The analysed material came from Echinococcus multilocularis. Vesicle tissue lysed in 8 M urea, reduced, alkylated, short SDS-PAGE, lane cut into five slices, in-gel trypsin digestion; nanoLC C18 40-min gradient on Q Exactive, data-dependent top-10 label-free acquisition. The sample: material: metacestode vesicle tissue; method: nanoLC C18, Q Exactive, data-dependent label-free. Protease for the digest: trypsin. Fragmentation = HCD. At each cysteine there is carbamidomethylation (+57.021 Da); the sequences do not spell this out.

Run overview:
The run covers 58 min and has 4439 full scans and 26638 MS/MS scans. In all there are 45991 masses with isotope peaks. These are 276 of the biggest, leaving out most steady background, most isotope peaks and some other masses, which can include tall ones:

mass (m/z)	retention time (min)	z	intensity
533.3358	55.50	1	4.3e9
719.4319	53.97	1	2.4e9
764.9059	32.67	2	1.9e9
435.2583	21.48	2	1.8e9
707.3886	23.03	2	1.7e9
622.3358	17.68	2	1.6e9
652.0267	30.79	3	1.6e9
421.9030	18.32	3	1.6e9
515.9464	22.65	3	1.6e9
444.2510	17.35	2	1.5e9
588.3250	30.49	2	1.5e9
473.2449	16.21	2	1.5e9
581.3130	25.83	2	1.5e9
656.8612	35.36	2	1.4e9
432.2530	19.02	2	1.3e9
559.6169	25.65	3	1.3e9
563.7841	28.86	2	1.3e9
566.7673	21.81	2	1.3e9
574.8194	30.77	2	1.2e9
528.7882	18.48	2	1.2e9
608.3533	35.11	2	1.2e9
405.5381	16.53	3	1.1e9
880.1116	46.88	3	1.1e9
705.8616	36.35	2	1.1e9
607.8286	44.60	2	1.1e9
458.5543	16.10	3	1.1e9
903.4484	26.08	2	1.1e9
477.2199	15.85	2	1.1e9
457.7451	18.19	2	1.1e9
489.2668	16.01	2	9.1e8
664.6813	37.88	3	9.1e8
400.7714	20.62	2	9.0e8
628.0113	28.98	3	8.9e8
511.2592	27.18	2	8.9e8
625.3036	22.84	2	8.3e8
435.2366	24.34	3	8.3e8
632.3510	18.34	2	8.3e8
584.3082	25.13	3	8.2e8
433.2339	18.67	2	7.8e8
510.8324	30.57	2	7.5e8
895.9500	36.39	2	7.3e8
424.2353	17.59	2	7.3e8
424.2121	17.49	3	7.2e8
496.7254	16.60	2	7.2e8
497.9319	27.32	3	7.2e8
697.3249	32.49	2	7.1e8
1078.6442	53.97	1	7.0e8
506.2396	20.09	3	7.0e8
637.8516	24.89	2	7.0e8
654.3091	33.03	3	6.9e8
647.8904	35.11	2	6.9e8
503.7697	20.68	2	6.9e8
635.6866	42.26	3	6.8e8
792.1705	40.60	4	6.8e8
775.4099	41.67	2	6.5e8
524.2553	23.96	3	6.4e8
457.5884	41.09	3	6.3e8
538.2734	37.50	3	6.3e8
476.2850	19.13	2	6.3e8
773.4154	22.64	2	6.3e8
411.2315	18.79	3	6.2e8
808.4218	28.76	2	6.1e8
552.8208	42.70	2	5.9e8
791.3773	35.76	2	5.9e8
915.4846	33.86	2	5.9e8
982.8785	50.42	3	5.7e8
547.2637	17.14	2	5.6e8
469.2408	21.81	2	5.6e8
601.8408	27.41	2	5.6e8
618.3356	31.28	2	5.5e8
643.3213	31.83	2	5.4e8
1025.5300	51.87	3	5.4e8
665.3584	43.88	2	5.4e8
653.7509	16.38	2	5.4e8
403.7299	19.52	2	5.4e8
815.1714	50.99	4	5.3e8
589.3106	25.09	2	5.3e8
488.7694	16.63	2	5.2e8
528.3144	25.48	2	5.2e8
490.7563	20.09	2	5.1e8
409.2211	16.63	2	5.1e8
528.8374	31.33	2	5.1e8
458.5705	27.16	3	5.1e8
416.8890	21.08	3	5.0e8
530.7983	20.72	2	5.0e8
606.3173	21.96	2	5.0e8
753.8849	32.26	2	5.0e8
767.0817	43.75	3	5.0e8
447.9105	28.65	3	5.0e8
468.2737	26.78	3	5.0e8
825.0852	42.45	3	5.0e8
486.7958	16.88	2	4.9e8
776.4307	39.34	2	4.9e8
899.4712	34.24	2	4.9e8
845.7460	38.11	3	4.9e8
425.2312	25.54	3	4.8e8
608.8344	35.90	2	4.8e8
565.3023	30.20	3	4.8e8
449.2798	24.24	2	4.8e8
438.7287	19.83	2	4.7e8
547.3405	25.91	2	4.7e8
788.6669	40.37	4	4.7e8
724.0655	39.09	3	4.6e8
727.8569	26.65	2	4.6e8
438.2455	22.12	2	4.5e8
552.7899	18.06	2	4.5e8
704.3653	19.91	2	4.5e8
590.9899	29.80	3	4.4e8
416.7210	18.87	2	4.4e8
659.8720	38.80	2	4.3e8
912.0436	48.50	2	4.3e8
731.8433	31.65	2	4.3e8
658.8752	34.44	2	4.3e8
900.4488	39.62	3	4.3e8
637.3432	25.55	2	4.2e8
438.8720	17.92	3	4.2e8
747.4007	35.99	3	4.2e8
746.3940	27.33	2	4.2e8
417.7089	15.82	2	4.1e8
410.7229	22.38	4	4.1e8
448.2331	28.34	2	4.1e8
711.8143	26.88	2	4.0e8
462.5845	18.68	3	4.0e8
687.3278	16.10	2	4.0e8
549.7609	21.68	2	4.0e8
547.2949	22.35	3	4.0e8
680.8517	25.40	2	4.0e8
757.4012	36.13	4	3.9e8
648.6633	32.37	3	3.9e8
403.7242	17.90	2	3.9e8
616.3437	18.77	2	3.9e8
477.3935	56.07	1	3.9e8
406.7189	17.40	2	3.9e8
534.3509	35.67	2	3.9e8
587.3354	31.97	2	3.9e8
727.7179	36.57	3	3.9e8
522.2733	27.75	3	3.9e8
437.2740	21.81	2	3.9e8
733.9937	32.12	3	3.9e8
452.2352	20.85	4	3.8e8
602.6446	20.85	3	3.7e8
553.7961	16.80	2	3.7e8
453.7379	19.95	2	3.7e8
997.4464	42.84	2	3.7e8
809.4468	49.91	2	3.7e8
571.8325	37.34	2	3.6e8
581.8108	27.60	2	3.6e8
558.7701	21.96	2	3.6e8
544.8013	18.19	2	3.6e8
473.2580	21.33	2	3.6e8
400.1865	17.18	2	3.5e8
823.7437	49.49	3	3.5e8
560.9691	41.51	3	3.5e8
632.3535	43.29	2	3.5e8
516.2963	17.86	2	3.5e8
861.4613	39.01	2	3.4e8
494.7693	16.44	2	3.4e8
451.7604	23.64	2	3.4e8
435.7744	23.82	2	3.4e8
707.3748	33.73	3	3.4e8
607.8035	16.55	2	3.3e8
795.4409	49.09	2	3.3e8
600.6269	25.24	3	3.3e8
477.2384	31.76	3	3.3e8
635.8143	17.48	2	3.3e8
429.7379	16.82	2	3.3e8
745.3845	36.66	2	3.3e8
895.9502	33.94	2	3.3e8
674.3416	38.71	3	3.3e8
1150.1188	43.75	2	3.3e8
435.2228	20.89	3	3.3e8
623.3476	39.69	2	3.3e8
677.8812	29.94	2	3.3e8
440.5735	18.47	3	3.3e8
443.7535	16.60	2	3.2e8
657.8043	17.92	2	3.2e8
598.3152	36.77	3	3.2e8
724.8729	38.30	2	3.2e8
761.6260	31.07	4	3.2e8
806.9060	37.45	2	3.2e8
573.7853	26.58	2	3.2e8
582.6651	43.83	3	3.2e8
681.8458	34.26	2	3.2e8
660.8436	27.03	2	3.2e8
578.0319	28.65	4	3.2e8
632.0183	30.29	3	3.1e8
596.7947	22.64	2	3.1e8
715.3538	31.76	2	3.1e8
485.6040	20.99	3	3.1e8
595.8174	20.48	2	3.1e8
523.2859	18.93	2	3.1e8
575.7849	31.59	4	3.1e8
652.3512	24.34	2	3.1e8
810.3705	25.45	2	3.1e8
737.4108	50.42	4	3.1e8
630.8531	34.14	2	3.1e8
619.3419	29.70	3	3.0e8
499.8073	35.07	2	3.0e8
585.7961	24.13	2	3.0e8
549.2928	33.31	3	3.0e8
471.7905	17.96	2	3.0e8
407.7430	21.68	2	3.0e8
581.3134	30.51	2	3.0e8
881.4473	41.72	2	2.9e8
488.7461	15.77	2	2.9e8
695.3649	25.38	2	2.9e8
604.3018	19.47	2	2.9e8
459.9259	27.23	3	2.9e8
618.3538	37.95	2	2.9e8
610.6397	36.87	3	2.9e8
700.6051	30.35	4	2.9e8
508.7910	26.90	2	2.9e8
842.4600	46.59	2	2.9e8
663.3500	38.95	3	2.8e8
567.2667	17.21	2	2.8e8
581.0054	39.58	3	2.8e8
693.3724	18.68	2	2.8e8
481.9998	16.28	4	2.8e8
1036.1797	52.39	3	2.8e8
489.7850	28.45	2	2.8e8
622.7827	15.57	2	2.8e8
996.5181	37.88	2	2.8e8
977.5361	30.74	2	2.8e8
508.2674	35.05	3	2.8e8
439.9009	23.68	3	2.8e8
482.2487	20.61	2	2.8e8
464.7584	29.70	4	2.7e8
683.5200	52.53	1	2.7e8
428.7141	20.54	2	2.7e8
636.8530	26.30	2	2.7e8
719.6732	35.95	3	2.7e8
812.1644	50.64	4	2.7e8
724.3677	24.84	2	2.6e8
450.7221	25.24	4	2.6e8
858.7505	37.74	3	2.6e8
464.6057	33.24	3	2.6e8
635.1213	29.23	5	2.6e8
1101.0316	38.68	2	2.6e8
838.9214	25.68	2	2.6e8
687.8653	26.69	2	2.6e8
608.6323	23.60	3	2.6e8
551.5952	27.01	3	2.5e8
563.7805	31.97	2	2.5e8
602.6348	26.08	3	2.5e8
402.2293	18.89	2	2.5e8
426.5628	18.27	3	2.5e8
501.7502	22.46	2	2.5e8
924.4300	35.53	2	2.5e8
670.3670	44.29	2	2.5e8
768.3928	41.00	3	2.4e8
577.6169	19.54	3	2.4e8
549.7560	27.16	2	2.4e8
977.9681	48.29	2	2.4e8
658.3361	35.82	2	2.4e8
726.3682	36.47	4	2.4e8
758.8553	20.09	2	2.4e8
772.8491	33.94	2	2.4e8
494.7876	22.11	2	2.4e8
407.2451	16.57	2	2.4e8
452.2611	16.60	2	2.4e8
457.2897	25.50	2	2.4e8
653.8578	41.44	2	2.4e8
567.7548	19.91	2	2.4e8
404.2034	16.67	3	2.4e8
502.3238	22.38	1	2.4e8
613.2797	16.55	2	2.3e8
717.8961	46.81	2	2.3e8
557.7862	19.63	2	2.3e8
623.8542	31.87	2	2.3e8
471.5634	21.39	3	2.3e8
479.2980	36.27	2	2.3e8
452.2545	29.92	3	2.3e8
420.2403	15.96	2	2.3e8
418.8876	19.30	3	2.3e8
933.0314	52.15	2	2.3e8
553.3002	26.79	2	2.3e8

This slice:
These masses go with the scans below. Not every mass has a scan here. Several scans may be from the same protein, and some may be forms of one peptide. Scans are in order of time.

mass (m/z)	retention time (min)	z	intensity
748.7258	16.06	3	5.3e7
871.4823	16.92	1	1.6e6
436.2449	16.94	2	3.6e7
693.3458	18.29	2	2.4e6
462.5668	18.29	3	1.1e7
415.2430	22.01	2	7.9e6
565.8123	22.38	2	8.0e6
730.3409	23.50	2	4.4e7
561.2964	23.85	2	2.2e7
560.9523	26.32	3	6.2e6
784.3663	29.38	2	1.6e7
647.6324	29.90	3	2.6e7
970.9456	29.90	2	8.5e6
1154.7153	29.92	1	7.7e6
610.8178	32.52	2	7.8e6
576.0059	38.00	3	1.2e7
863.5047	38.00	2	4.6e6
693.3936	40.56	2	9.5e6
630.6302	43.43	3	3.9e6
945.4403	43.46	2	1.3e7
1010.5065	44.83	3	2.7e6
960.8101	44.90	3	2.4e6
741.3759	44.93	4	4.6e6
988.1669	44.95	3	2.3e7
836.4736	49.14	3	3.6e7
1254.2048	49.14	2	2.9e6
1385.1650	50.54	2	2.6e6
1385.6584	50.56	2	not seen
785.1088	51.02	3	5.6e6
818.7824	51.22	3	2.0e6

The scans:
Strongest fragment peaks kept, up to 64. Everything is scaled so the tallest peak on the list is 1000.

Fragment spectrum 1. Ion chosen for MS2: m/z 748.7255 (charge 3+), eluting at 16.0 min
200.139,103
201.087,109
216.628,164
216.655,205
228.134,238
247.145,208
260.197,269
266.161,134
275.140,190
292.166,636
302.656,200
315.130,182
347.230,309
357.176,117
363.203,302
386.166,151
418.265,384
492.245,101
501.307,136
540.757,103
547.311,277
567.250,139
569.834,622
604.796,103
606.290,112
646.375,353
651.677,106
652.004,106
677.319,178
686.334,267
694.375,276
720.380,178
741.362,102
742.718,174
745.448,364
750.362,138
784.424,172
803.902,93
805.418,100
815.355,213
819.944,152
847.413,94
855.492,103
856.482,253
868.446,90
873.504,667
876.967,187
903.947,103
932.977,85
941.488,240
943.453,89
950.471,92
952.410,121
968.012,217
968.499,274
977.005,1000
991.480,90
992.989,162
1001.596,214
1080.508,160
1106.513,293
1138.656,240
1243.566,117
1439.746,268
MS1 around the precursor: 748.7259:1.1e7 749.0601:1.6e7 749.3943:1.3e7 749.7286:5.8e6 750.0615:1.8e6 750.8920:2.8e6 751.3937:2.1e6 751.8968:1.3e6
Match: not identified

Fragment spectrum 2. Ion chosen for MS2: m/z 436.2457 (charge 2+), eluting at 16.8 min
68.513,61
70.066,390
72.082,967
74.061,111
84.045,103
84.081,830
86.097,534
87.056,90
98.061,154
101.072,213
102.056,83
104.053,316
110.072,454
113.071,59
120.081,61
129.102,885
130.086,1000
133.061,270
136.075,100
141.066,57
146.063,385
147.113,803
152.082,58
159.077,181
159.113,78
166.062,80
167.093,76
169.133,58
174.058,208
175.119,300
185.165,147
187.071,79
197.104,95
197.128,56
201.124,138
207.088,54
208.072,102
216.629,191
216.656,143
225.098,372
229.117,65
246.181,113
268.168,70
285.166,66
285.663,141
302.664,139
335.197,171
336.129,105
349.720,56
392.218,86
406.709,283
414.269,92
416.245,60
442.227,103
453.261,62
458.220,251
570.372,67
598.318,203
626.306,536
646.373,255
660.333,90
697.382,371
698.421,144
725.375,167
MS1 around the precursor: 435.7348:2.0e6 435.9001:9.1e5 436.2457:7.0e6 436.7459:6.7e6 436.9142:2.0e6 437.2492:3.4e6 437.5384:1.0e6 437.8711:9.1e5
Match: (+42.01)-MQRPAVK (confident, 99%)
From: Aldehyde dehydrogenase mitochondrial (EmuJ_000389100, A0A068Y3K4)
Fragment annotation:
147.113,y1
246.181,y2
414.269,y4
570.372,y5
349.720,y6 2+
174.058,b1
458.220,b3
626.306,b5
725.375,b6
129.102,y1-H2O
130.086,y1-NH3
146.063,a1
697.382,a6
268.168,int. PAV
70.066,imm(P)
72.082,imm(V)
84.045,imm(Q-NH3)
84.081,imm(K-NH3)
101.072,imm(Q)
104.053,imm(M)

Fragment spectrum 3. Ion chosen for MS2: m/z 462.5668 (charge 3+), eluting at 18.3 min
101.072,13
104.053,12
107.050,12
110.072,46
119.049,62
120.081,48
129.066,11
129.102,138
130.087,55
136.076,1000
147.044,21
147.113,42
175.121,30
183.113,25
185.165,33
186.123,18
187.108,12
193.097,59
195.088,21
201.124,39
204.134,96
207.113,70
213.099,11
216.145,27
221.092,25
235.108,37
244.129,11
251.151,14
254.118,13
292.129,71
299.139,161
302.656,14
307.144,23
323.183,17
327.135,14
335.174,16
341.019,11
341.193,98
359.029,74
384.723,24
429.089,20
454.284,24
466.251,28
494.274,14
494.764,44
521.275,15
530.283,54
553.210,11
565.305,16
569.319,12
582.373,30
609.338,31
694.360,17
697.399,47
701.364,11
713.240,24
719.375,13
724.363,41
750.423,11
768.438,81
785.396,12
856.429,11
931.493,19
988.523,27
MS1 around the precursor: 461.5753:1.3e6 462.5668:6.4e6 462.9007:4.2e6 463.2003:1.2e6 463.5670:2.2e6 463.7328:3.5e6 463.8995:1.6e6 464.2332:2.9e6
Match: YYAGYADKIHGK (confident, 99%)
From: Aldehyde dehydrogenase mitochondrial (EmuJ_000389100, A0A068Y3K4)
Fragment annotation:
147.113,y1
204.134,y2
341.193,y3
582.373,y5
697.399,y6
768.438,y7
384.723,y7 2+
931.493,y8
466.251,y8 2+
988.523,y9
494.764,y9 2+
530.283,y10 2+
327.135,b2
129.102,y1-H2O
130.087,y1-NH3
186.123,y2-H2O
187.108,y2-NH3
323.183,y3-H2O
750.423,y7-H2O
521.275,y10-H2O 2+
299.139,a2
101.072,int. AG-CO
129.066,int. AG
193.097,int. GY-CO
195.088,int. HG
207.113,int. YA-CO
221.092,int. GY
235.108,int. YA
244.129,int. DK
251.151,int. IH
292.129,int. YAG
494.274,int. DKIH
110.072,imm(H)
136.076,imm(Y)

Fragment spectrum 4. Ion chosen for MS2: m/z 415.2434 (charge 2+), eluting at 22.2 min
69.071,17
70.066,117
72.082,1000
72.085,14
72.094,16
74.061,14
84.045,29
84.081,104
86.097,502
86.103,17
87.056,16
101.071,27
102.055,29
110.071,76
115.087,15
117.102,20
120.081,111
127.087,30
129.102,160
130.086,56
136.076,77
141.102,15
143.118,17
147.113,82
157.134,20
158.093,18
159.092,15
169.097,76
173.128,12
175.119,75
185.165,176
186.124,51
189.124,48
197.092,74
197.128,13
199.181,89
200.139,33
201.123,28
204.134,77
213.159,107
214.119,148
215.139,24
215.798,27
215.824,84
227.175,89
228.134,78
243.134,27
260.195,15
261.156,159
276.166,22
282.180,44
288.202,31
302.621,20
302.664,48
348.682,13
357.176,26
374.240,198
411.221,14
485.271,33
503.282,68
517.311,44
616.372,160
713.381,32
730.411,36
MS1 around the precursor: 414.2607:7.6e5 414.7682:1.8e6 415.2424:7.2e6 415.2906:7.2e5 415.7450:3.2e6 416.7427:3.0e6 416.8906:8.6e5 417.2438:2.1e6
Match: VNLELGGK (confident, 99%)
From: Aldehyde dehydrogenase mitochondrial (EmuJ_000389100, A0A068Y3K4)
Fragment annotation:
147.113,y1
204.134,y2
261.156,y3
374.240,y4
503.282,y5
616.372,y6
730.411,y7
214.119,b2
129.102,y1-H2O
130.086,y1-NH3
485.271,y5-H2O
713.381,y7-NH3
197.092,b2-NH3
186.124,a2
200.139,int. NL-CO
215.139,int. LE-CO
228.134,int. NL
243.134,int. LE
357.176,int. NLE
72.082,imm(V)
84.045,imm(E-H2O)
84.081,imm(K-NH3)
86.097,imm(L/I)
87.056,imm(N)
102.055,imm(E)

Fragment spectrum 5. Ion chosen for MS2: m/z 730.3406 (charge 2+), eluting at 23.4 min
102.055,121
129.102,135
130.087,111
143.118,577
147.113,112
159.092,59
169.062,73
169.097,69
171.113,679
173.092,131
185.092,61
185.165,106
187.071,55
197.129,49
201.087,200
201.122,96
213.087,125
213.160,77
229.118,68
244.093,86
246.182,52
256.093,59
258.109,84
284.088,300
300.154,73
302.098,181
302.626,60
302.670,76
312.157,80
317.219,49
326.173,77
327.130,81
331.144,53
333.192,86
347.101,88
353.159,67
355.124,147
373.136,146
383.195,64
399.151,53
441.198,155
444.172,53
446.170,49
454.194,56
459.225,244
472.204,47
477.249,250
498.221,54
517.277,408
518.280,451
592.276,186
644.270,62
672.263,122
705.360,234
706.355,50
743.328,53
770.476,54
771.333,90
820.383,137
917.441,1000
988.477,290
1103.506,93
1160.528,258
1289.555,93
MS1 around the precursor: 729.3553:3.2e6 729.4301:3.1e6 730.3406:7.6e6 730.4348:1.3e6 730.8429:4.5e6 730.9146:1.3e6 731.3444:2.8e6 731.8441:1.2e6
Match: VAEGDAPDIDCAVK (confident, 99%)
From: Aldehyde dehydrogenase mitochondrial (EmuJ_000389100, A0A068Y3K4)
Fragment annotation:
147.113,y1
246.182,y2
317.219,y3
477.249,y4
592.276,y5
705.360,y6
820.383,y7
917.441,y8
459.225,y8 2+
988.477,y9
1103.506,y10
1160.528,y11
171.113,b2
300.154,b3
472.204,b5
129.102,y1-H2O
130.087,y1-NH3
454.194,b5-H2O
143.118,a2
169.062,int. EG-H2O
169.097,int. AP
173.092,int. AE-CO
185.092,int. PD-CO
187.071,int. EG
201.087,int. AE
201.122,int. DI-CO
213.087,int. PD
229.118,int. DI
244.093,int. GDA
258.109,int. AEG
284.088,int. EGD-H2O
302.098,int. EGD
326.173,int. PDI
331.144,int. CAV
347.101,int. DCA
373.136,int. AEGD
399.151,int. DAPD
441.198,int. PDID
446.170,int. DCAV
672.263,int. PDIDCA
102.055,imm(E)

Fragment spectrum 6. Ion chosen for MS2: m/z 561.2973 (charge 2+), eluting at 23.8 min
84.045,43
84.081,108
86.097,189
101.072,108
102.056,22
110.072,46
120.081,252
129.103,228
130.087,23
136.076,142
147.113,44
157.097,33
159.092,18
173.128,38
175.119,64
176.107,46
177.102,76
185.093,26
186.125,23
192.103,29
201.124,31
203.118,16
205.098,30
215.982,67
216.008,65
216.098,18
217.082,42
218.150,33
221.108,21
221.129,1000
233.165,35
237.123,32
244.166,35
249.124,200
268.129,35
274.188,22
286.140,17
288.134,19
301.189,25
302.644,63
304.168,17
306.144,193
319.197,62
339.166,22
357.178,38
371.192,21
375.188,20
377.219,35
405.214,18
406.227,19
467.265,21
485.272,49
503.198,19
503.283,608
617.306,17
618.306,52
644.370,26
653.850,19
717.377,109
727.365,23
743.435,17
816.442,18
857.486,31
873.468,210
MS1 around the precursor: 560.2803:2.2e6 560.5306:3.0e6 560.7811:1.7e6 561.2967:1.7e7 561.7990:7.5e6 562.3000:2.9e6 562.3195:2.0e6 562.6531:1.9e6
Match: TFGVVDPSTAK (confident, 99%)
From: Aldehyde dehydrogenase mitochondrial (EmuJ_000389100, A0A068Y3K4)
Fragment annotation:
147.113,y1
218.150,y2
319.197,y3
406.227,y4
503.283,y5
618.306,y6
717.377,y7
816.442,y8
873.468,y9
249.124,b2
306.144,b3
405.214,b4
129.103,y1-H2O
130.087,y1-NH3
201.124,y2-NH3
301.189,y3-H2O
485.272,y5-H2O
288.134,b3-H2O
221.129,a2
377.219,a4
157.097,int. GV
177.102,int. FG-CO
185.093,int. PS
205.098,int. FG
268.129,int. PST-H2O
286.140,int. PST
357.178,int. PSTA
371.192,int. GVVD
84.081,imm(K-NH3)
120.081,imm(F)

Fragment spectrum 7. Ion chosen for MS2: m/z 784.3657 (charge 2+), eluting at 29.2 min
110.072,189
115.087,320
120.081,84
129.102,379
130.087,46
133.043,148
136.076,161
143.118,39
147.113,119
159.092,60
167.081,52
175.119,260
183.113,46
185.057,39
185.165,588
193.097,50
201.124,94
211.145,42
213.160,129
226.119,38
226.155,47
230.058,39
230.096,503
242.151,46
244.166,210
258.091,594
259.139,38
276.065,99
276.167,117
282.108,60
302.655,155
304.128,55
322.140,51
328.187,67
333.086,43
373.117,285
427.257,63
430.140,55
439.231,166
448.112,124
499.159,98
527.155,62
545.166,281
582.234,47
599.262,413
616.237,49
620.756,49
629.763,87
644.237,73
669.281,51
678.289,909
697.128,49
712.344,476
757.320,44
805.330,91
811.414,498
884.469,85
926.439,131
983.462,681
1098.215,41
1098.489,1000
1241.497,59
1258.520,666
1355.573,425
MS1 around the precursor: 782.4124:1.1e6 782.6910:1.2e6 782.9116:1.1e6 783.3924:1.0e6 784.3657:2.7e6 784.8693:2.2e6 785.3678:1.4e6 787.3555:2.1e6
Match: VIPCDGDVICYTR (confident, 99%)
From: Aldehyde dehydrogenase mitochondrial (EmuJ_000389100, A0A068Y3K4)
Fragment annotation:
175.119,y1
276.167,y2
439.231,y3
599.262,y4
712.344,y5
811.414,y6
926.439,y7
983.462,y8
1098.489,y9
1258.520,y10
629.763,y10 2+
1355.573,y11
678.289,y11 2+
213.160,b2
757.320,b7
259.139,y2-NH3
582.234,y4-NH3
1241.497,y10-NH3
620.756,y10-H2O 2+
669.281,y11-H2O 2+
185.165,a2
211.145,int. IP
230.096,int. PC-CO
258.091,int. PC
276.065,int. CD
328.187,int. DVI
333.086,int. CDG
373.117,int. PCD
430.140,int. PCDG
448.112,int. CDGD
545.166,int. PCDGD
644.237,int. PCDGDV
133.043,imm(C(cam))
136.076,imm(Y)

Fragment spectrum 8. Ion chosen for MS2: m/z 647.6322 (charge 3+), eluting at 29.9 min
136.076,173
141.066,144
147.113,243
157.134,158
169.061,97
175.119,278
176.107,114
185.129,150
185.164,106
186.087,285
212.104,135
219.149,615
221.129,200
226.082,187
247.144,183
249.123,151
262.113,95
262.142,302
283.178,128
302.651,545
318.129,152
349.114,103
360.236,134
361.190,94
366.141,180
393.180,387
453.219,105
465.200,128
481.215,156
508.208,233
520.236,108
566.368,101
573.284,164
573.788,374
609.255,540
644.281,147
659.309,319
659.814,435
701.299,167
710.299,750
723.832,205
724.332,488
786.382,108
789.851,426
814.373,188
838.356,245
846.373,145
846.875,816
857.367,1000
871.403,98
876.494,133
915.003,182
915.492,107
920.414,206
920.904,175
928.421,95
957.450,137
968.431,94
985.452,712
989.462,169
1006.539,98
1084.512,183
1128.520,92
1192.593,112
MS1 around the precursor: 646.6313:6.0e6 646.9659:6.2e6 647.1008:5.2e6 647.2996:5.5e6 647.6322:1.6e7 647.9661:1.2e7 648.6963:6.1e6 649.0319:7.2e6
Match: ANASHYGLGGGVFTTDMDK (confident, 99%)
From: Aldehyde dehydrogenase mitochondrial (EmuJ_000389100, A0A068Y3K4)
Fragment annotation:
147.113,y1
262.142,y2
393.180,y3
508.208,y4
609.255,y5
710.299,y6
857.367,y7
186.087,b2
481.215,b5
644.281,b6
701.299,b7
814.373,b8
871.403,b9
928.421,b10
985.452,b11
1084.512,b12
169.061,b2-NH3
968.431,b11-NH3
453.219,a5
957.450,a11
318.129,int. TTD
465.200,int. FTTD
136.076,imm(Y)

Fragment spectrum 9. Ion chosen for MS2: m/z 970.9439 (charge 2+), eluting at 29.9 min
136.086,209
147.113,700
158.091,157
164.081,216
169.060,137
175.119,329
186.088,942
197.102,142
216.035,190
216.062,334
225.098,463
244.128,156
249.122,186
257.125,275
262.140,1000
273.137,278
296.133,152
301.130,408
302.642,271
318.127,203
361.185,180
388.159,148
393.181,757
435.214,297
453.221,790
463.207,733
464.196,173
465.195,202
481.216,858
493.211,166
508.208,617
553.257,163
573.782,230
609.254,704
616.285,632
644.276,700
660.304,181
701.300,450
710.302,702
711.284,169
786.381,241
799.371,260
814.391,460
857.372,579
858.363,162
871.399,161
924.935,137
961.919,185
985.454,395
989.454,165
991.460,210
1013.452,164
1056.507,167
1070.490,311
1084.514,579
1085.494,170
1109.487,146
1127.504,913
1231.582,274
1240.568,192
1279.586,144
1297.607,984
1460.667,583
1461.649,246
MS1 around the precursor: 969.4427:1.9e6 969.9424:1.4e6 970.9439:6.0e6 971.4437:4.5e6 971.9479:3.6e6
The same neutral mass as scan 8, in a different charge state and at about the same time. Shared peaks include scan 8's b12, y1, y2, y3, y4, y5, y6 and y7.
Match: ANASHYGLGGGVFTTDMDK (confident, 99%)
From: Aldehyde dehydrogenase mitochondrial (EmuJ_000389100, A0A068Y3K4)
Fragment annotation:
147.113,y1
262.140,y2
393.181,y3
508.208,y4
609.254,y5
710.302,y6
857.372,y7
1013.452,y9
1070.490,y10
1127.504,y11
1297.607,y13
1460.667,y14
799.371,y15 2+
186.088,b2
257.125,b3
481.216,b5
644.276,b6
701.300,b7
814.391,b8
871.399,b9
985.454,b11
1084.514,b12
1231.582,b13
244.128,y2-H2O
1109.487,y11-H2O
1279.586,y13-H2O
169.060,b2-NH3
463.207,b5-H2O
464.196,b5-NH3
158.091,a2
453.221,a5
616.285,a6
197.102,int. SH-CO
225.098,int. SH
249.122,int. FT
273.137,int. HY-CO
301.130,int. HY
318.127,int. TTD
361.185,int. GGVF
388.159,int. SHY
465.195,int. FTTD

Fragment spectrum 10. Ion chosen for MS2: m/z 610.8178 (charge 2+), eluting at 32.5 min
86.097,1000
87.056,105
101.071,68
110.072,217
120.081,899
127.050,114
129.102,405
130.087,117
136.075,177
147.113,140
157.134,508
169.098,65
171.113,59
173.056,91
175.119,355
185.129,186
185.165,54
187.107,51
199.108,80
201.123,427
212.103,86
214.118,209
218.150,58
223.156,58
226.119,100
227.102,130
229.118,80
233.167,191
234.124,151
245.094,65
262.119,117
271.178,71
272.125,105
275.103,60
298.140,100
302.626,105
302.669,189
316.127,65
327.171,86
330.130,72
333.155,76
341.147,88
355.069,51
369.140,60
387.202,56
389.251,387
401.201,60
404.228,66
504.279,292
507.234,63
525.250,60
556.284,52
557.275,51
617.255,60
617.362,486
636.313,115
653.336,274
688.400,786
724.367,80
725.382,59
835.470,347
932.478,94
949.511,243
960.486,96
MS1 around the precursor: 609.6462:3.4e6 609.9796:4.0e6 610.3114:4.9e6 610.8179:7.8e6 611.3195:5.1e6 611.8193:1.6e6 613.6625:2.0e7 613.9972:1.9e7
Match: GDVNFAIDTIR (confident, 99%)
From: Aldehyde dehydrogenase mitochondrial (EmuJ_000389100, A0A068Y3K4)
Fragment annotation:
175.119,y1
389.251,y3
504.279,y4
617.362,y5
688.400,y6
835.470,y7
949.511,y8
173.056,b2
272.125,b3
271.178,y2-NH3
932.478,y8-NH3
369.140,b4-NH3
157.134,int. AI-CO
185.129,int. AI
201.123,int. ID-CO
214.118,int. VN
229.118,int. ID
234.124,int. NF-CO
262.119,int. NF
333.155,int. NFA
401.201,int. AIDT
86.097,imm(L/I)
87.056,imm(N)
120.081,imm(F)

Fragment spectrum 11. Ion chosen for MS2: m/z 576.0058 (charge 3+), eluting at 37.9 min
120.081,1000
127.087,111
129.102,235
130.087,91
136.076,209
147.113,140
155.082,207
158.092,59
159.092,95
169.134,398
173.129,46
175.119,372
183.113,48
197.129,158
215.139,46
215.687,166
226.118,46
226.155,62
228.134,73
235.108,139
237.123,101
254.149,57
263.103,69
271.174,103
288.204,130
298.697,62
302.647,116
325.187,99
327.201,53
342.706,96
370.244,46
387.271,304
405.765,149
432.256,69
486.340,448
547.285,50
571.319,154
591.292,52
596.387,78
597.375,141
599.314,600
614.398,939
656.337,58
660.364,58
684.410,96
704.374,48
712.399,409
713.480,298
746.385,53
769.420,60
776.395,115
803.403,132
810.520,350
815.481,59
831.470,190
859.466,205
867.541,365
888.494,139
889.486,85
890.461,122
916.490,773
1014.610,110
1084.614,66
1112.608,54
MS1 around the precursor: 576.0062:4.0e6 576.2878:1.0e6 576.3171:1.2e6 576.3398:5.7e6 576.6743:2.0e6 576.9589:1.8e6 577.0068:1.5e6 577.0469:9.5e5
Match: IAREEIFGPVQVVLR (confident, 99%)
From: Aldehyde dehydrogenase mitochondrial (EmuJ_000389100, A0A068Y3K4)
Fragment annotation:
175.119,y1
288.204,y2
387.271,y3
486.340,y4
614.398,y5
810.520,y7
405.765,y7 2+
867.541,y8
1014.610,y9
599.314,b5
712.399,b6
859.466,b7
916.490,b8
1112.608,b10
158.092,y1-NH3
271.174,y2-NH3
370.244,y3-NH3
597.375,y5-NH3
571.319,a5
831.470,a7
888.494,a8
1084.614,a10
127.087,int. GP-CO
155.082,int. GP
169.134,int. PV-CO
197.129,int. PV
228.134,int. VQ
254.149,int. GPV
325.187,int. PVQ
327.201,int. VQV
120.081,imm(F)

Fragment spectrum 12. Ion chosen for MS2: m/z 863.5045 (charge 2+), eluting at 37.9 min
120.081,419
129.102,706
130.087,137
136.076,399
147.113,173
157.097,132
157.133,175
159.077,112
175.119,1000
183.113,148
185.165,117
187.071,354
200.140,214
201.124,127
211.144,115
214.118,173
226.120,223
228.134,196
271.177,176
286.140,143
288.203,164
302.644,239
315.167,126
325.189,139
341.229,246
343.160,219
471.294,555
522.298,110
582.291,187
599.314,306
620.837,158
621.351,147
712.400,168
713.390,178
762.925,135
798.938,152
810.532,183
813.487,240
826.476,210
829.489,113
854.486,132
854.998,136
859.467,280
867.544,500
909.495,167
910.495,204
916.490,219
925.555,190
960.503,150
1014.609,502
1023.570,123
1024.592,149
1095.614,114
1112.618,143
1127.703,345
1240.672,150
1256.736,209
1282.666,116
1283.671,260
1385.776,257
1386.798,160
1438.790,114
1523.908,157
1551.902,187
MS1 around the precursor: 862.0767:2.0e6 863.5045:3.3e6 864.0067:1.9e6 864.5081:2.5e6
Same neutral mass as scan 11, in a different charge state and at about the same time. The peaks in common include scan 11's b7, b8, b10, y1, y2, y7, y8 and y9.
Match: IAREEIFGPVQVVLR (confident, 99%)
From: Aldehyde dehydrogenase mitochondrial (EmuJ_000389100, A0A068Y3K4)
Fragment annotation:
175.119,y1
288.203,y2
810.532,y7
867.544,y8
1014.609,y9
1127.703,y10
1256.736,y11
1385.776,y12
341.229,b3
599.314,b5
712.400,b6
859.467,b7
916.490,b8
1112.618,b10
1240.672,b11
620.837,b11 2+
1438.790,b13
1551.902,b14
271.177,y2-NH3
762.925,y13-NH3 2+
582.291,b5-NH3
157.133,a2
854.998,prec-NH3 2+
200.140,int. VQ-CO
228.134,int. VQ
325.189,int. PVQ
120.081,imm(F)

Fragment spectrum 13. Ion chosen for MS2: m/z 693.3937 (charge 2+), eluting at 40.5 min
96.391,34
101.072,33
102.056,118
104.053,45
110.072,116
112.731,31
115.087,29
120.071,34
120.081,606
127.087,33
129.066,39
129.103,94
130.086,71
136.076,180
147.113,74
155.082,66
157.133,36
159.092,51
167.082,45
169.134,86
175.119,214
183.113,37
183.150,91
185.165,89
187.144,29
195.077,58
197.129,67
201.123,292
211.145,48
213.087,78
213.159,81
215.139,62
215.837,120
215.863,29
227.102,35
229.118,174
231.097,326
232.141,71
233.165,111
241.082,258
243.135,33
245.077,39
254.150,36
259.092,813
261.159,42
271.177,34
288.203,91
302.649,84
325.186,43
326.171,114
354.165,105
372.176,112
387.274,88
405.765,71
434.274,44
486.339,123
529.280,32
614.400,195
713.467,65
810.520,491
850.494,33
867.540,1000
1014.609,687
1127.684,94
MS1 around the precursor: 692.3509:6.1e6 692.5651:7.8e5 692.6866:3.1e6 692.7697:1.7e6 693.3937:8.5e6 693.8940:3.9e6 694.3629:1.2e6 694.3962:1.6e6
Against scan 12, the neutral mass is about 340.22 Da lighter. The peaks in common include that scan's y1, y2, y7, y8, y9 and y10. Moved by the same mass: that scan's b5 to 259.092 (b2 here), b6 to 372.176 (b3 here).
Match: EEIFGPVQVVLR (confident, 99%)
From: Aldehyde dehydrogenase mitochondrial (EmuJ_000389100, A0A068Y3K4)
Fragment annotation:
175.119,y1
288.203,y2
387.274,y3
486.339,y4
614.400,y5
713.467,y6
810.520,y7
405.765,y7 2+
867.540,y8
434.274,y8 2+
1014.609,y9
1127.684,y10
259.092,b2
372.176,b3
271.177,y2-NH3
241.082,b2-H2O
354.165,b3-H2O
102.056,a1
231.097,a2
127.087,int. GP-CO
155.082,int. GP
169.134,int. PV-CO
185.165,int. VL-CO
197.129,int. PV
213.159,int. VL
215.139,int. EI-CO
233.165,int. IF-CO
243.135,int. EI
254.150,int. GPV
261.159,int. IF
325.186,int. PVQ
101.072,imm(Q)
120.081,imm(F)

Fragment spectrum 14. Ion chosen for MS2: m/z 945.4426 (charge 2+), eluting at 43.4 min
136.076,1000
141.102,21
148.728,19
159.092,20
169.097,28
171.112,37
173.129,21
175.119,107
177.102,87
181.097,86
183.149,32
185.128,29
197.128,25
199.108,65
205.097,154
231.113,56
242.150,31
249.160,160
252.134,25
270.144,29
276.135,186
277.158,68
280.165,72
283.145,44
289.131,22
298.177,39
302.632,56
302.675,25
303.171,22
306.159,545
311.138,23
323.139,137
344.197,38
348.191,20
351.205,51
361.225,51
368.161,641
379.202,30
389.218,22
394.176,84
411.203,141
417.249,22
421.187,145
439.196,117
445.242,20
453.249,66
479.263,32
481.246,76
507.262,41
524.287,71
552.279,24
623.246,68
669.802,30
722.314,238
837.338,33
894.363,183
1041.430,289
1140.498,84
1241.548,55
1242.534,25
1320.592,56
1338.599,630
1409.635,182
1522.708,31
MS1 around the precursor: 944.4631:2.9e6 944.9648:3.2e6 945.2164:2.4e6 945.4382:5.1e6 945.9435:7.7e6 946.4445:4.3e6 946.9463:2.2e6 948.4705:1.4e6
Match: GFYIAPTVFGDVSDDMR (confident, 99%)
From: Aldehyde dehydrogenase mitochondrial (EmuJ_000389100, A0A068Y3K4)
Fragment annotation:
175.119,y1
306.159,y2
421.187,y3
623.246,y5
722.314,y6
837.338,y7
894.363,y8
1041.430,y9
1140.498,y10
1241.548,y11
1338.599,y12
669.802,y12 2+
1409.635,y13
1522.708,y14
205.097,b2
368.161,b3
481.246,b4
552.279,b5
289.131,y2-NH3
1320.592,y12-H2O
177.102,a2
453.249,a4
524.287,a5
141.102,int. AP-CO
169.097,int. AP
171.112,int. PT-CO
181.097,int. PT-H2O
185.128,int. IA
199.108,int. PT
252.134,int. APT-H2O
270.144,int. APT
280.165,int. PTV-H2O
283.145,int. FY-CO
298.177,int. PTV
311.138,int. FY
348.191,int. YIA
445.242,int. YIAP
136.076,imm(Y)

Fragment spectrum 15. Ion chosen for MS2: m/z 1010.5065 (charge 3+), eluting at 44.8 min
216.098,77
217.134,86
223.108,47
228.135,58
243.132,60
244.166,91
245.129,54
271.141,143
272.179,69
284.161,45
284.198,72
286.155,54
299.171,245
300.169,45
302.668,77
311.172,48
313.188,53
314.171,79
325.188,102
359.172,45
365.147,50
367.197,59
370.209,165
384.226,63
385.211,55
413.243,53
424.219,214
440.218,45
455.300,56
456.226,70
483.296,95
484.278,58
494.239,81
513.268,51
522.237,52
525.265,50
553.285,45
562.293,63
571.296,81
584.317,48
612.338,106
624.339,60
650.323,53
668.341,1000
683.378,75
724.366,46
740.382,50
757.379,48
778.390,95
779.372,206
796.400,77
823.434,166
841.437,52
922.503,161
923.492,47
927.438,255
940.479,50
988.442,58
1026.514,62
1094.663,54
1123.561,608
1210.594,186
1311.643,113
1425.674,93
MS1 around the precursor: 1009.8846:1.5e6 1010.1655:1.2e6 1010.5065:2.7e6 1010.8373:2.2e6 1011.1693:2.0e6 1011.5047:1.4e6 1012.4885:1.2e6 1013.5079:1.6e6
Match: VAQALEAGTVWINSYNTSPVMQPFGGYK selected as M+1 (probable, 95%)
From: Aldehyde dehydrogenase mitochondrial (EmuJ_000389100, A0A068Y3K4)
Fragment annotation:
367.197,y3
424.219,y4
571.296,y5
668.341,y6
796.400,y7
927.438,y8
1026.514,y9
1123.561,y10
562.293,y10 2+
1210.594,y11
1311.643,y12
1425.674,y13
299.171,b3
370.209,b4
483.296,b5
612.338,b6
683.378,b7
740.382,b8
841.437,b9
779.372,y7-NH3
823.434,b9-H2O
922.503,b10-H2O
923.492,b10-NH3
455.300,a5
216.098,int. NT
217.134,int. PF-CO
228.135,int. IN
245.129,int. PF
271.141,int. AQA
284.161,int. SPV
286.155,int. VW
300.169,int. WI
313.188,int. QAL
314.171,int. ALE
359.172,int. VMQ
365.147,int. NSY
384.226,int. AQAL
385.211,int. ALEA
456.226,int. PVMQ
522.237,int. PFGGY
553.285,int. PVMQP

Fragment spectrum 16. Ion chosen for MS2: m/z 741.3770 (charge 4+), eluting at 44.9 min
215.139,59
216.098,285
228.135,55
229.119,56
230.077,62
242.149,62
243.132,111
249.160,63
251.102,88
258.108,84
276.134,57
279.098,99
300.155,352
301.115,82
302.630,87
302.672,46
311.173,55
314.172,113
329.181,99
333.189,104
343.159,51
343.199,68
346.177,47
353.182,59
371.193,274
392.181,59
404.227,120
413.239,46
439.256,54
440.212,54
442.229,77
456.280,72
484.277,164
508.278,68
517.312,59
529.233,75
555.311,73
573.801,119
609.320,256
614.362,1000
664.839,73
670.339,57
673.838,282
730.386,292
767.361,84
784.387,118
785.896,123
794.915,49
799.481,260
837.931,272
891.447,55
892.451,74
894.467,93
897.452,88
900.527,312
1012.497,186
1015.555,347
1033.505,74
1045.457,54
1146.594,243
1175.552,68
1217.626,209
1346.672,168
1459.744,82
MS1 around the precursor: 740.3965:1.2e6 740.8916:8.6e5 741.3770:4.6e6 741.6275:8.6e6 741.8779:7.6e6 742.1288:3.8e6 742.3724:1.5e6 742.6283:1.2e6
Match: LADALADNIDYLSQLEAMDTGKPLASAR (confident, 99%)
From: Aldehyde dehydrogenase mitochondrial (EmuJ_000389100, A0A068Y3K4)
Fragment annotation:
333.189,y3
404.227,y4
517.312,y5
614.362,y6
799.481,y8
900.527,y9
1015.555,y10
508.278,y10 2+
1146.594,y11
573.801,y11 2+
1217.626,y12
609.320,y12 2+
1346.672,y13
673.838,y13 2+
1459.744,y14
730.386,y14 2+
837.931,y16 2+
894.467,y17 2+
1033.505,y19 2+
300.155,b3
371.193,b4
484.277,b5
555.311,b6
670.339,b7
784.387,b8
897.452,b9
1012.497,b10
1175.552,b11
664.839,y13-H2O 2+
785.896,y15-NH3 2+
353.182,b4-H2O
767.361,b8-NH3
343.199,a4
456.280,a5
215.139,int. LE-CO
216.098,int. SQ
228.135,int. NI
229.119,int. ID
230.077,int. DN
242.149,int. QL
243.132,int. LE
251.102,int. DY-CO
258.108,int. ADA
279.098,int. DY
301.115,int. ADN
311.173,int. LSQ-H2O
314.172,int. LEA
329.181,int. LSQ
343.159,int. DNI
392.181,int. IDY
442.229,int. QLEA

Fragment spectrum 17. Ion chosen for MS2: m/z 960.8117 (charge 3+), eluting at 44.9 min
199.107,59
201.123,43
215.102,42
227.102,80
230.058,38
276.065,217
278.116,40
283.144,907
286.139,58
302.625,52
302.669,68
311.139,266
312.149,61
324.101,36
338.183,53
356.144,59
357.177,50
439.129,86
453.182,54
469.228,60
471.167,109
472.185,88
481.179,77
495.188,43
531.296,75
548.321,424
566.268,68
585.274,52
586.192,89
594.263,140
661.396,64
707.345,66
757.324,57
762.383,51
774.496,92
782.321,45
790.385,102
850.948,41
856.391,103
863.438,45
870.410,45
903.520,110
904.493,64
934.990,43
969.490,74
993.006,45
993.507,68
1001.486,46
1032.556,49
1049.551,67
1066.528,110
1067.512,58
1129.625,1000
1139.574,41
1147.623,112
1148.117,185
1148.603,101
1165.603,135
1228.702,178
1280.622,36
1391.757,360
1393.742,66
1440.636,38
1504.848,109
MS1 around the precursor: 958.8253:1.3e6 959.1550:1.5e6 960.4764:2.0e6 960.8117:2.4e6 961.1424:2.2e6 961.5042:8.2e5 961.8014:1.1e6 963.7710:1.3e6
Match: FYCDPVIGDNGHIYVPEELIPIYR selected as M+1 (confident, 98%)
From: Pyridoxal kinase (A0A068Y8R4)
Fragment annotation:
338.183,y2
548.321,y4
661.396,y5
774.496,y6
903.520,y7
1032.556,y8
1129.625,y9
1228.702,y10
1391.757,y11
1504.848,y12
993.006,y17 2+
1049.551,y18 2+
1147.623,y20 2+
311.139,b2
471.167,b3
586.192,b4
782.321,b6
531.296,y4-NH3
283.144,a2
199.107,int. PE-CO
227.102,int. PE
276.065,int. CD
286.139,int. IGD
324.101,int. YC
356.144,int. PEE
439.129,int. YCD
469.228,int. PEEL
472.185,int. CDPV
993.507,y17 2+ iso1
1148.117,y20 2+ iso1

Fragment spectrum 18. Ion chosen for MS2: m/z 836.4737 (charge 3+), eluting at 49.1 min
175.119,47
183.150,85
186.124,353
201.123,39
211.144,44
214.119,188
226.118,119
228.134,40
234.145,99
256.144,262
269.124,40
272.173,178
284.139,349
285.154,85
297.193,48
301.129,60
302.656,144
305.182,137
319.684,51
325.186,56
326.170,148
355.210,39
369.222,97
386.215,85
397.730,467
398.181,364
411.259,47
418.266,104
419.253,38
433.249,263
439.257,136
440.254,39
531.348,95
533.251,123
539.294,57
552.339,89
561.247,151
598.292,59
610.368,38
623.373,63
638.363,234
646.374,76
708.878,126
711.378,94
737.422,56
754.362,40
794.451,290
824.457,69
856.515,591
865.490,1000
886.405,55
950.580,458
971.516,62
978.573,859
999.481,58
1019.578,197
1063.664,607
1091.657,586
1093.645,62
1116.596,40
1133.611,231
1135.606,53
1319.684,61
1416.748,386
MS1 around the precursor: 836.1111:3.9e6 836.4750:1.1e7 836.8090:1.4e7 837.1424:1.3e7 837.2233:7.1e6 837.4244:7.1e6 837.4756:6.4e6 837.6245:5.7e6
Match: REPVGVVGAIIPWNYPLDLIASK (confident, 99%)
From: Aldehyde dehydrogenase mitochondrial (EmuJ_000389100, A0A068Y3K4)
Fragment annotation:
234.145,y2
305.182,y3
418.266,y4
531.348,y5
646.374,y6
856.515,y8
1019.578,y9
1133.611,y10
1416.748,y12
708.878,y12 2+
539.294,b5
638.363,b6
319.684,b6 2+
369.222,b7 2+
794.451,b8
397.730,b8 2+
865.490,b9
433.249,b9 2+
978.573,b10
1091.657,b11
201.123,y4-NH3 2+
1116.596,y10-NH3
269.124,b2-NH3
355.210,a3
610.368,a6
950.580,a10
1063.664,a11
183.150,int. IP-CO
211.144,int. IP
228.134,int. VGA
256.144,int. PW-CO
284.139,int. PW
301.129,int. WN
326.170,int. EPV
398.181,int. PWN
439.257,int. PLDL
552.339,int. PLDLI
561.247,int. PWNY
623.373,int. PLDLIA

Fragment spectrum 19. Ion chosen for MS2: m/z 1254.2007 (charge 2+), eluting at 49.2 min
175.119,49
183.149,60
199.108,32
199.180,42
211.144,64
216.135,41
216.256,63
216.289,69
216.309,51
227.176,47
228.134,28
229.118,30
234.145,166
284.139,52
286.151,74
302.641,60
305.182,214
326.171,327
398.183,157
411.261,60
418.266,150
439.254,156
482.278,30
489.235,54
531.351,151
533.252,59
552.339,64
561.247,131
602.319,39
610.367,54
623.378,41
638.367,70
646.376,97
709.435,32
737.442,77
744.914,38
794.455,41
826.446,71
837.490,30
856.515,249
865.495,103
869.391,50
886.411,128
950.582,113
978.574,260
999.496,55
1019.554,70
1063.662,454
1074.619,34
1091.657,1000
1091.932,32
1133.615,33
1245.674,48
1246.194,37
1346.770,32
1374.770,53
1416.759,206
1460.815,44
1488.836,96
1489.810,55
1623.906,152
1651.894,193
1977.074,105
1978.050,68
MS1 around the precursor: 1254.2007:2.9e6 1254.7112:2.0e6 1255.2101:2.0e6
The same neutral mass as scan 18, at another charge and at about the same time. The peaks in common include scan 18's y2, y3, y4, y5, y6, y8, y10 and y12.
Match: REPVGVVGAIIPWNYPLDLIASK (confident, 99%)
From: Aldehyde dehydrogenase mitochondrial (EmuJ_000389100, A0A068Y3K4)
Fragment annotation:
234.145,y2
305.182,y3
418.266,y4
531.351,y5
646.376,y6
856.515,y8
1133.615,y10
1416.759,y12
286.151,b2
482.278,b4
638.367,b6
737.442,b7
794.455,b8
865.495,b9
978.574,b10
1091.657,b11
1374.770,b13
1488.836,b14
744.914,b14 2+
1651.894,b15
826.446,b15 2+
1977.074,b18
216.135,y2-H2O
1074.619,b11-NH3
610.367,a6
709.435,a7
837.490,a9
950.582,a10
1063.662,a11
1623.906,a15
1245.674,prec-NH3 2+
183.149,int. IP-CO
199.180,int. II-CO
211.144,int. IP
227.176,int. II
228.134,int. VGA
229.118,int. LD
284.139,int. PW
326.171,int. EPV
398.183,int. PWN
439.254,int. PLDL
489.235,int. YPLD
552.339,int. PLDLI
561.247,int. PWNY
623.378,int. PLDLIA

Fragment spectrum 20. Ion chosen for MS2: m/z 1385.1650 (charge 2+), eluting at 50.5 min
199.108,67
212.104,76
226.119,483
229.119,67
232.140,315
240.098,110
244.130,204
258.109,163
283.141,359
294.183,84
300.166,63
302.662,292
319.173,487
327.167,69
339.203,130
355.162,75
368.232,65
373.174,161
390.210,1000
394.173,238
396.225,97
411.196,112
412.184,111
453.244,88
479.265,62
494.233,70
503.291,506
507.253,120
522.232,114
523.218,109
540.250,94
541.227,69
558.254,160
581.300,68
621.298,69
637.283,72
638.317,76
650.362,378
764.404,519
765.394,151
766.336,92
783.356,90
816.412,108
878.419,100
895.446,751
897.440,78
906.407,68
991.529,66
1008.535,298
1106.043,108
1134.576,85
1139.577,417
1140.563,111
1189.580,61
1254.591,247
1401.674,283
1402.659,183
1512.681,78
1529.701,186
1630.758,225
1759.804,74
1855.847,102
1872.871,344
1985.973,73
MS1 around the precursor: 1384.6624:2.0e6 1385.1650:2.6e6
Match: SGVEQGPQINQTQFDMIMNFIASGR selected as M+1 (confident, 98%)
From: Aldehyde dehydrogenase mitochondrial (EmuJ_000389100, A0A068Y3K4)
Fragment annotation:
232.140,y2
319.173,y3
390.210,y4
503.291,y5
650.362,y6
764.404,y7
895.446,y8
1008.535,y9
1139.577,y10
1254.591,y11
1401.674,y12
1529.701,y13
1630.758,y14
1872.871,y16
1985.973,y17
1106.043,y19 2+
244.130,b3
373.174,b4
558.254,b6
783.356,b8
878.419,y8-NH3
1512.681,y13-NH3
1189.580,y21-H2O 2+
226.119,b3-H2O
355.162,b4-H2O
540.250,b6-H2O
541.227,b6-NH3
637.283,b7-H2O
766.336,b8-NH3
1855.847,b17-H2O
229.119,int. VE
240.098,int. EQ-H2O
258.109,int. EQ
283.141,int. QGP
339.203,int. PQI
396.225,int. GPQI
411.196,int. QGPQ
412.184,int. EQGP
453.244,int. PQIN

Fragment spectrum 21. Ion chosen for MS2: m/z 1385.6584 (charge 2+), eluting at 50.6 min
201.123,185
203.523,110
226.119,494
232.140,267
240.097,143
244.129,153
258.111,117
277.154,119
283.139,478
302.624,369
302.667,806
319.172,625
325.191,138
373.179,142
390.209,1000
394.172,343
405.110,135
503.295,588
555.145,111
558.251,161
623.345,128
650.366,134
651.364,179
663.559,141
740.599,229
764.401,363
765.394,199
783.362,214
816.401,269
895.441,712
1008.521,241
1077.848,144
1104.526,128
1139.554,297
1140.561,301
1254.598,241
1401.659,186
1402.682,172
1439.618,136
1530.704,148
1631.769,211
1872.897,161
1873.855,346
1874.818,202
Match: SGVEQGPQINQTQ(+0.98)FDMIMNFIASGR selected as M+1 (probable, 85%)
From: Aldehyde dehydrogenase mitochondrial (EmuJ_000389100, A0A068Y3K4)
Fragment annotation:
232.140,y2
319.172,y3
390.209,y4
503.295,y5
650.366,y6
764.401,y7
895.441,y8
1008.521,y9
1139.554,y10
1254.598,y11
1401.659,y12
1530.704,y13
1631.769,y14
1873.855,y16
244.129,b3
558.251,b6
783.362,b8
226.119,b3-H2O
283.139,int. QGP
651.364,y6 iso1
1140.561,y10 iso1

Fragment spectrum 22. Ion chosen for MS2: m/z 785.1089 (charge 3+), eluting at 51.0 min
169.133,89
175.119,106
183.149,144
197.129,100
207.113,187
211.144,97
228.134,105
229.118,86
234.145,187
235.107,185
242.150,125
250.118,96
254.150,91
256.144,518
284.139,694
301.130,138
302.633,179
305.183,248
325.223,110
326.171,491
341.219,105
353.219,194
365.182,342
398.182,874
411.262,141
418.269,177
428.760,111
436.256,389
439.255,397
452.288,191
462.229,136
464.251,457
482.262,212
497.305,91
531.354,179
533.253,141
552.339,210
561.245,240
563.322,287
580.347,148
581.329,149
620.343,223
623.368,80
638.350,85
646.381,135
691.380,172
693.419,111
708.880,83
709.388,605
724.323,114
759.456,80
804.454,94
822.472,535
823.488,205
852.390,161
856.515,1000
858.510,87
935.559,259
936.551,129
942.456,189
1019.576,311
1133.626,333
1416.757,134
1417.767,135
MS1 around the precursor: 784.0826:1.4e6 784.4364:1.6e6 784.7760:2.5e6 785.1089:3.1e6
Match: EPVGVVGAIIPWNYPLDLIASK selected as M+2 (confident, 99%)
From: Aldehyde dehydrogenase mitochondrial (EmuJ_000389100, A0A068Y3K4)
Fragment annotation:
234.145,y2
305.183,y3
418.269,y4
531.354,y5
646.381,y6
759.456,y7
856.515,y8
428.760,y8 2+
1019.576,y9
1133.626,y10
1416.757,y12
708.880,y12 2+
326.171,b3
482.262,b5
581.329,b6
638.350,b7
709.388,b8
822.472,b9
935.559,b10
365.182,b4-H2O
464.251,b5-H2O
563.322,b6-H2O
620.343,b7-H2O
691.380,b8-H2O
804.454,b9-H2O
169.133,int. PV-CO
183.149,int. IP-CO
197.129,int. PV
211.144,int. IP
228.134,int. VGA
229.118,int. LD
242.150,int. GAI
254.150,int. PVG
256.144,int. PW-CO
284.139,int. PW
301.130,int. WN
341.219,int. VGAI
353.219,int. PVGV
398.182,int. PWN
439.255,int. PLDL
452.288,int. PVGVV
552.339,int. PLDLI
561.245,int. PWNY
1417.767,y12 iso1

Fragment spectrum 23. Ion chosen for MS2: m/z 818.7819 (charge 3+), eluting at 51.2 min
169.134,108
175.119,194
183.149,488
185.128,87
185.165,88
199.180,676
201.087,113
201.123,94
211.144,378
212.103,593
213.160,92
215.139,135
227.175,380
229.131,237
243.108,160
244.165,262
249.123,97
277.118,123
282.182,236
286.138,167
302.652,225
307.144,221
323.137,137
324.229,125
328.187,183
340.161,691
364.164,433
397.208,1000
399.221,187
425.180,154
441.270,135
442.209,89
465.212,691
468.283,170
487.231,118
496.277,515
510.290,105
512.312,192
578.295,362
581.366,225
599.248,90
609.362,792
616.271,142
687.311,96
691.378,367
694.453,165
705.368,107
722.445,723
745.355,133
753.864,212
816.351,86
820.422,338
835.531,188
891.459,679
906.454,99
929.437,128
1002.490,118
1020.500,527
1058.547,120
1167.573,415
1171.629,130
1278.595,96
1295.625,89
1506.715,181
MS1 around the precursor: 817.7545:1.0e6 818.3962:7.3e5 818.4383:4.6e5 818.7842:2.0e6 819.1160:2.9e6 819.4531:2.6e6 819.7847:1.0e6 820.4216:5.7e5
Match: ILPIADVLLPNQFEAELLTGCK (confident, 99%)
From: Pyridoxal kinase (A0A068Y8R4)
Fragment annotation:
307.144,y2
364.164,y3
465.212,y4
578.295,y5
691.378,y6
820.422,y7
891.459,y8
1020.500,y9
1167.573,y10
1295.625,y11
1506.715,y13
753.864,y13 2+
227.175,b2
324.229,b3
722.445,b7
835.531,b8
1002.490,y9-H2O
1278.595,y11-NH3
745.355,y13-NH3 2+
199.180,a2
694.453,a7
183.149,int. LP-CO
185.128,int. IA
185.165,int. VL-CO
201.087,int. EA
211.144,int. LP
212.103,int. PN
213.160,int. VL
215.139,int. LT
243.108,int. NQ
249.123,int. FE-CO
277.118,int. FE
282.182,int. PIA
286.138,int. ADV
328.187,int. DVL
340.161,int. PNQ
397.208,int. PIAD
399.221,int. IADV
441.270,int. DVLL
487.231,int. PNQF
496.277,int. PIADV
609.362,int. PIADVL
616.271,int. PNQFE
687.311,int. PNQFEA

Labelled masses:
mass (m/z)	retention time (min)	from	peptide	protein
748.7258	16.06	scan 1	not assigned	-
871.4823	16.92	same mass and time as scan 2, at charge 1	(+42.01)-MQRPAVK	Aldehyde dehydrogenase mitochondrial (A0A068Y3K4)
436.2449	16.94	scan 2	(+42.01)-MQRPAVK	Aldehyde dehydrogenase mitochondrial (A0A068Y3K4)
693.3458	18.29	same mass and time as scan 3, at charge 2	YYAGYADKIHGK	Aldehyde dehydrogenase mitochondrial (A0A068Y3K4)
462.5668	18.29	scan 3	YYAGYADKIHGK	Aldehyde dehydrogenase mitochondrial (A0A068Y3K4)
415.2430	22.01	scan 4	VNLELGGK	Aldehyde dehydrogenase mitochondrial (A0A068Y3K4)
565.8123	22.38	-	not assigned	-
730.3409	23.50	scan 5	VAEGDAPDIDCAVK	Aldehyde dehydrogenase mitochondrial (A0A068Y3K4)
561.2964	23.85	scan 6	TFGVVDPSTAK	Aldehyde dehydrogenase mitochondrial (A0A068Y3K4)
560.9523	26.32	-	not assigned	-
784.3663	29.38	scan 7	VIPCDGDVICYTR	Aldehyde dehydrogenase mitochondrial (A0A068Y3K4)
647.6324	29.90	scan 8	ANASHYGLGGGVFTTDMDK	Aldehyde dehydrogenase mitochondrial (A0A068Y3K4)
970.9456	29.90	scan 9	ANASHYGLGGGVFTTDMDK	Aldehyde dehydrogenase mitochondrial (A0A068Y3K4)
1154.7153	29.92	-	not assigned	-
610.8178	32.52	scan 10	GDVNFAIDTIR	Aldehyde dehydrogenase mitochondrial (A0A068Y3K4)
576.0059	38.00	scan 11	IAREEIFGPVQVVLR	Aldehyde dehydrogenase mitochondrial (A0A068Y3K4)
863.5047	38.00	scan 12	IAREEIFGPVQVVLR	Aldehyde dehydrogenase mitochondrial (A0A068Y3K4)
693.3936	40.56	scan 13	EEIFGPVQVVLR	Aldehyde dehydrogenase mitochondrial (A0A068Y3K4)
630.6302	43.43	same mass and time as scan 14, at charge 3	GFYIAPTVFGDVSDDMR	Aldehyde dehydrogenase mitochondrial (A0A068Y3K4)
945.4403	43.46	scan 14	GFYIAPTVFGDVSDDMR	Aldehyde dehydrogenase mitochondrial (A0A068Y3K4)
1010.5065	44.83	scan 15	VAQALEAGTVWINSYNTSPVMQPFGGYK selected as M+1	Aldehyde dehydrogenase mitochondrial (A0A068Y3K4)
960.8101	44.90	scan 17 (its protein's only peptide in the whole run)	FYCDPVIGDNGHIYVPEELIPIYR selected as M+1	Pyridoxal kinase (A0A068Y8R4) (rests on one peptide)
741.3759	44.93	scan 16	LADALADNIDYLSQLEAMDTGKPLASAR	Aldehyde dehydrogenase mitochondrial (A0A068Y3K4)
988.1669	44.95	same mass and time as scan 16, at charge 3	LADALADNIDYLSQLEAMDTGKPLASAR	Aldehyde dehydrogenase mitochondrial (A0A068Y3K4)
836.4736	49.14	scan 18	REPVGVVGAIIPWNYPLDLIASK	Aldehyde dehydrogenase mitochondrial (A0A068Y3K4)
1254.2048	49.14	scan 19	REPVGVVGAIIPWNYPLDLIASK	Aldehyde dehydrogenase mitochondrial (A0A068Y3K4)
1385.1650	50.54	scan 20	SGVEQGPQINQTQFDMIMNFIASGR selected as M+1	Aldehyde dehydrogenase mitochondrial (A0A068Y3K4)
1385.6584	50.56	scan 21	SGVEQGPQINQTQ(+0.98)FDMIMNFIASGR selected as M+1	Aldehyde dehydrogenase mitochondrial (A0A068Y3K4)
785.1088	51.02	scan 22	EPVGVVGAIIPWNYPLDLIASK selected as M+2	Aldehyde dehydrogenase mitochondrial (A0A068Y3K4)
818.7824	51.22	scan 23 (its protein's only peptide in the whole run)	ILPIADVLLPNQFEAELLTGCK	Pyridoxal kinase (A0A068Y8R4) (rests on one peptide)

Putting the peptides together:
- Scans 2, 3, 4, 5, 6, 7, 8, 9, 10, 11, 12, 13, 14, 15, 16, 18, 19, 20, 21 and 22: 16 peptides of Aldehyde dehydrogenase mitochondrial (EmuJ_000389100, A0A068Y3K4). These scans cover residues 1-7, 25-35, 40-53, 80-166, 252-259, 324-348, 365-396, 407-425 and 429-456 of its 487 residues.
- Scans 17 and 23: 2 peptides of Pyridoxal kinase (A0A068Y8R4). These scans cover residues 12-35 and 38-59 of its 236 residues.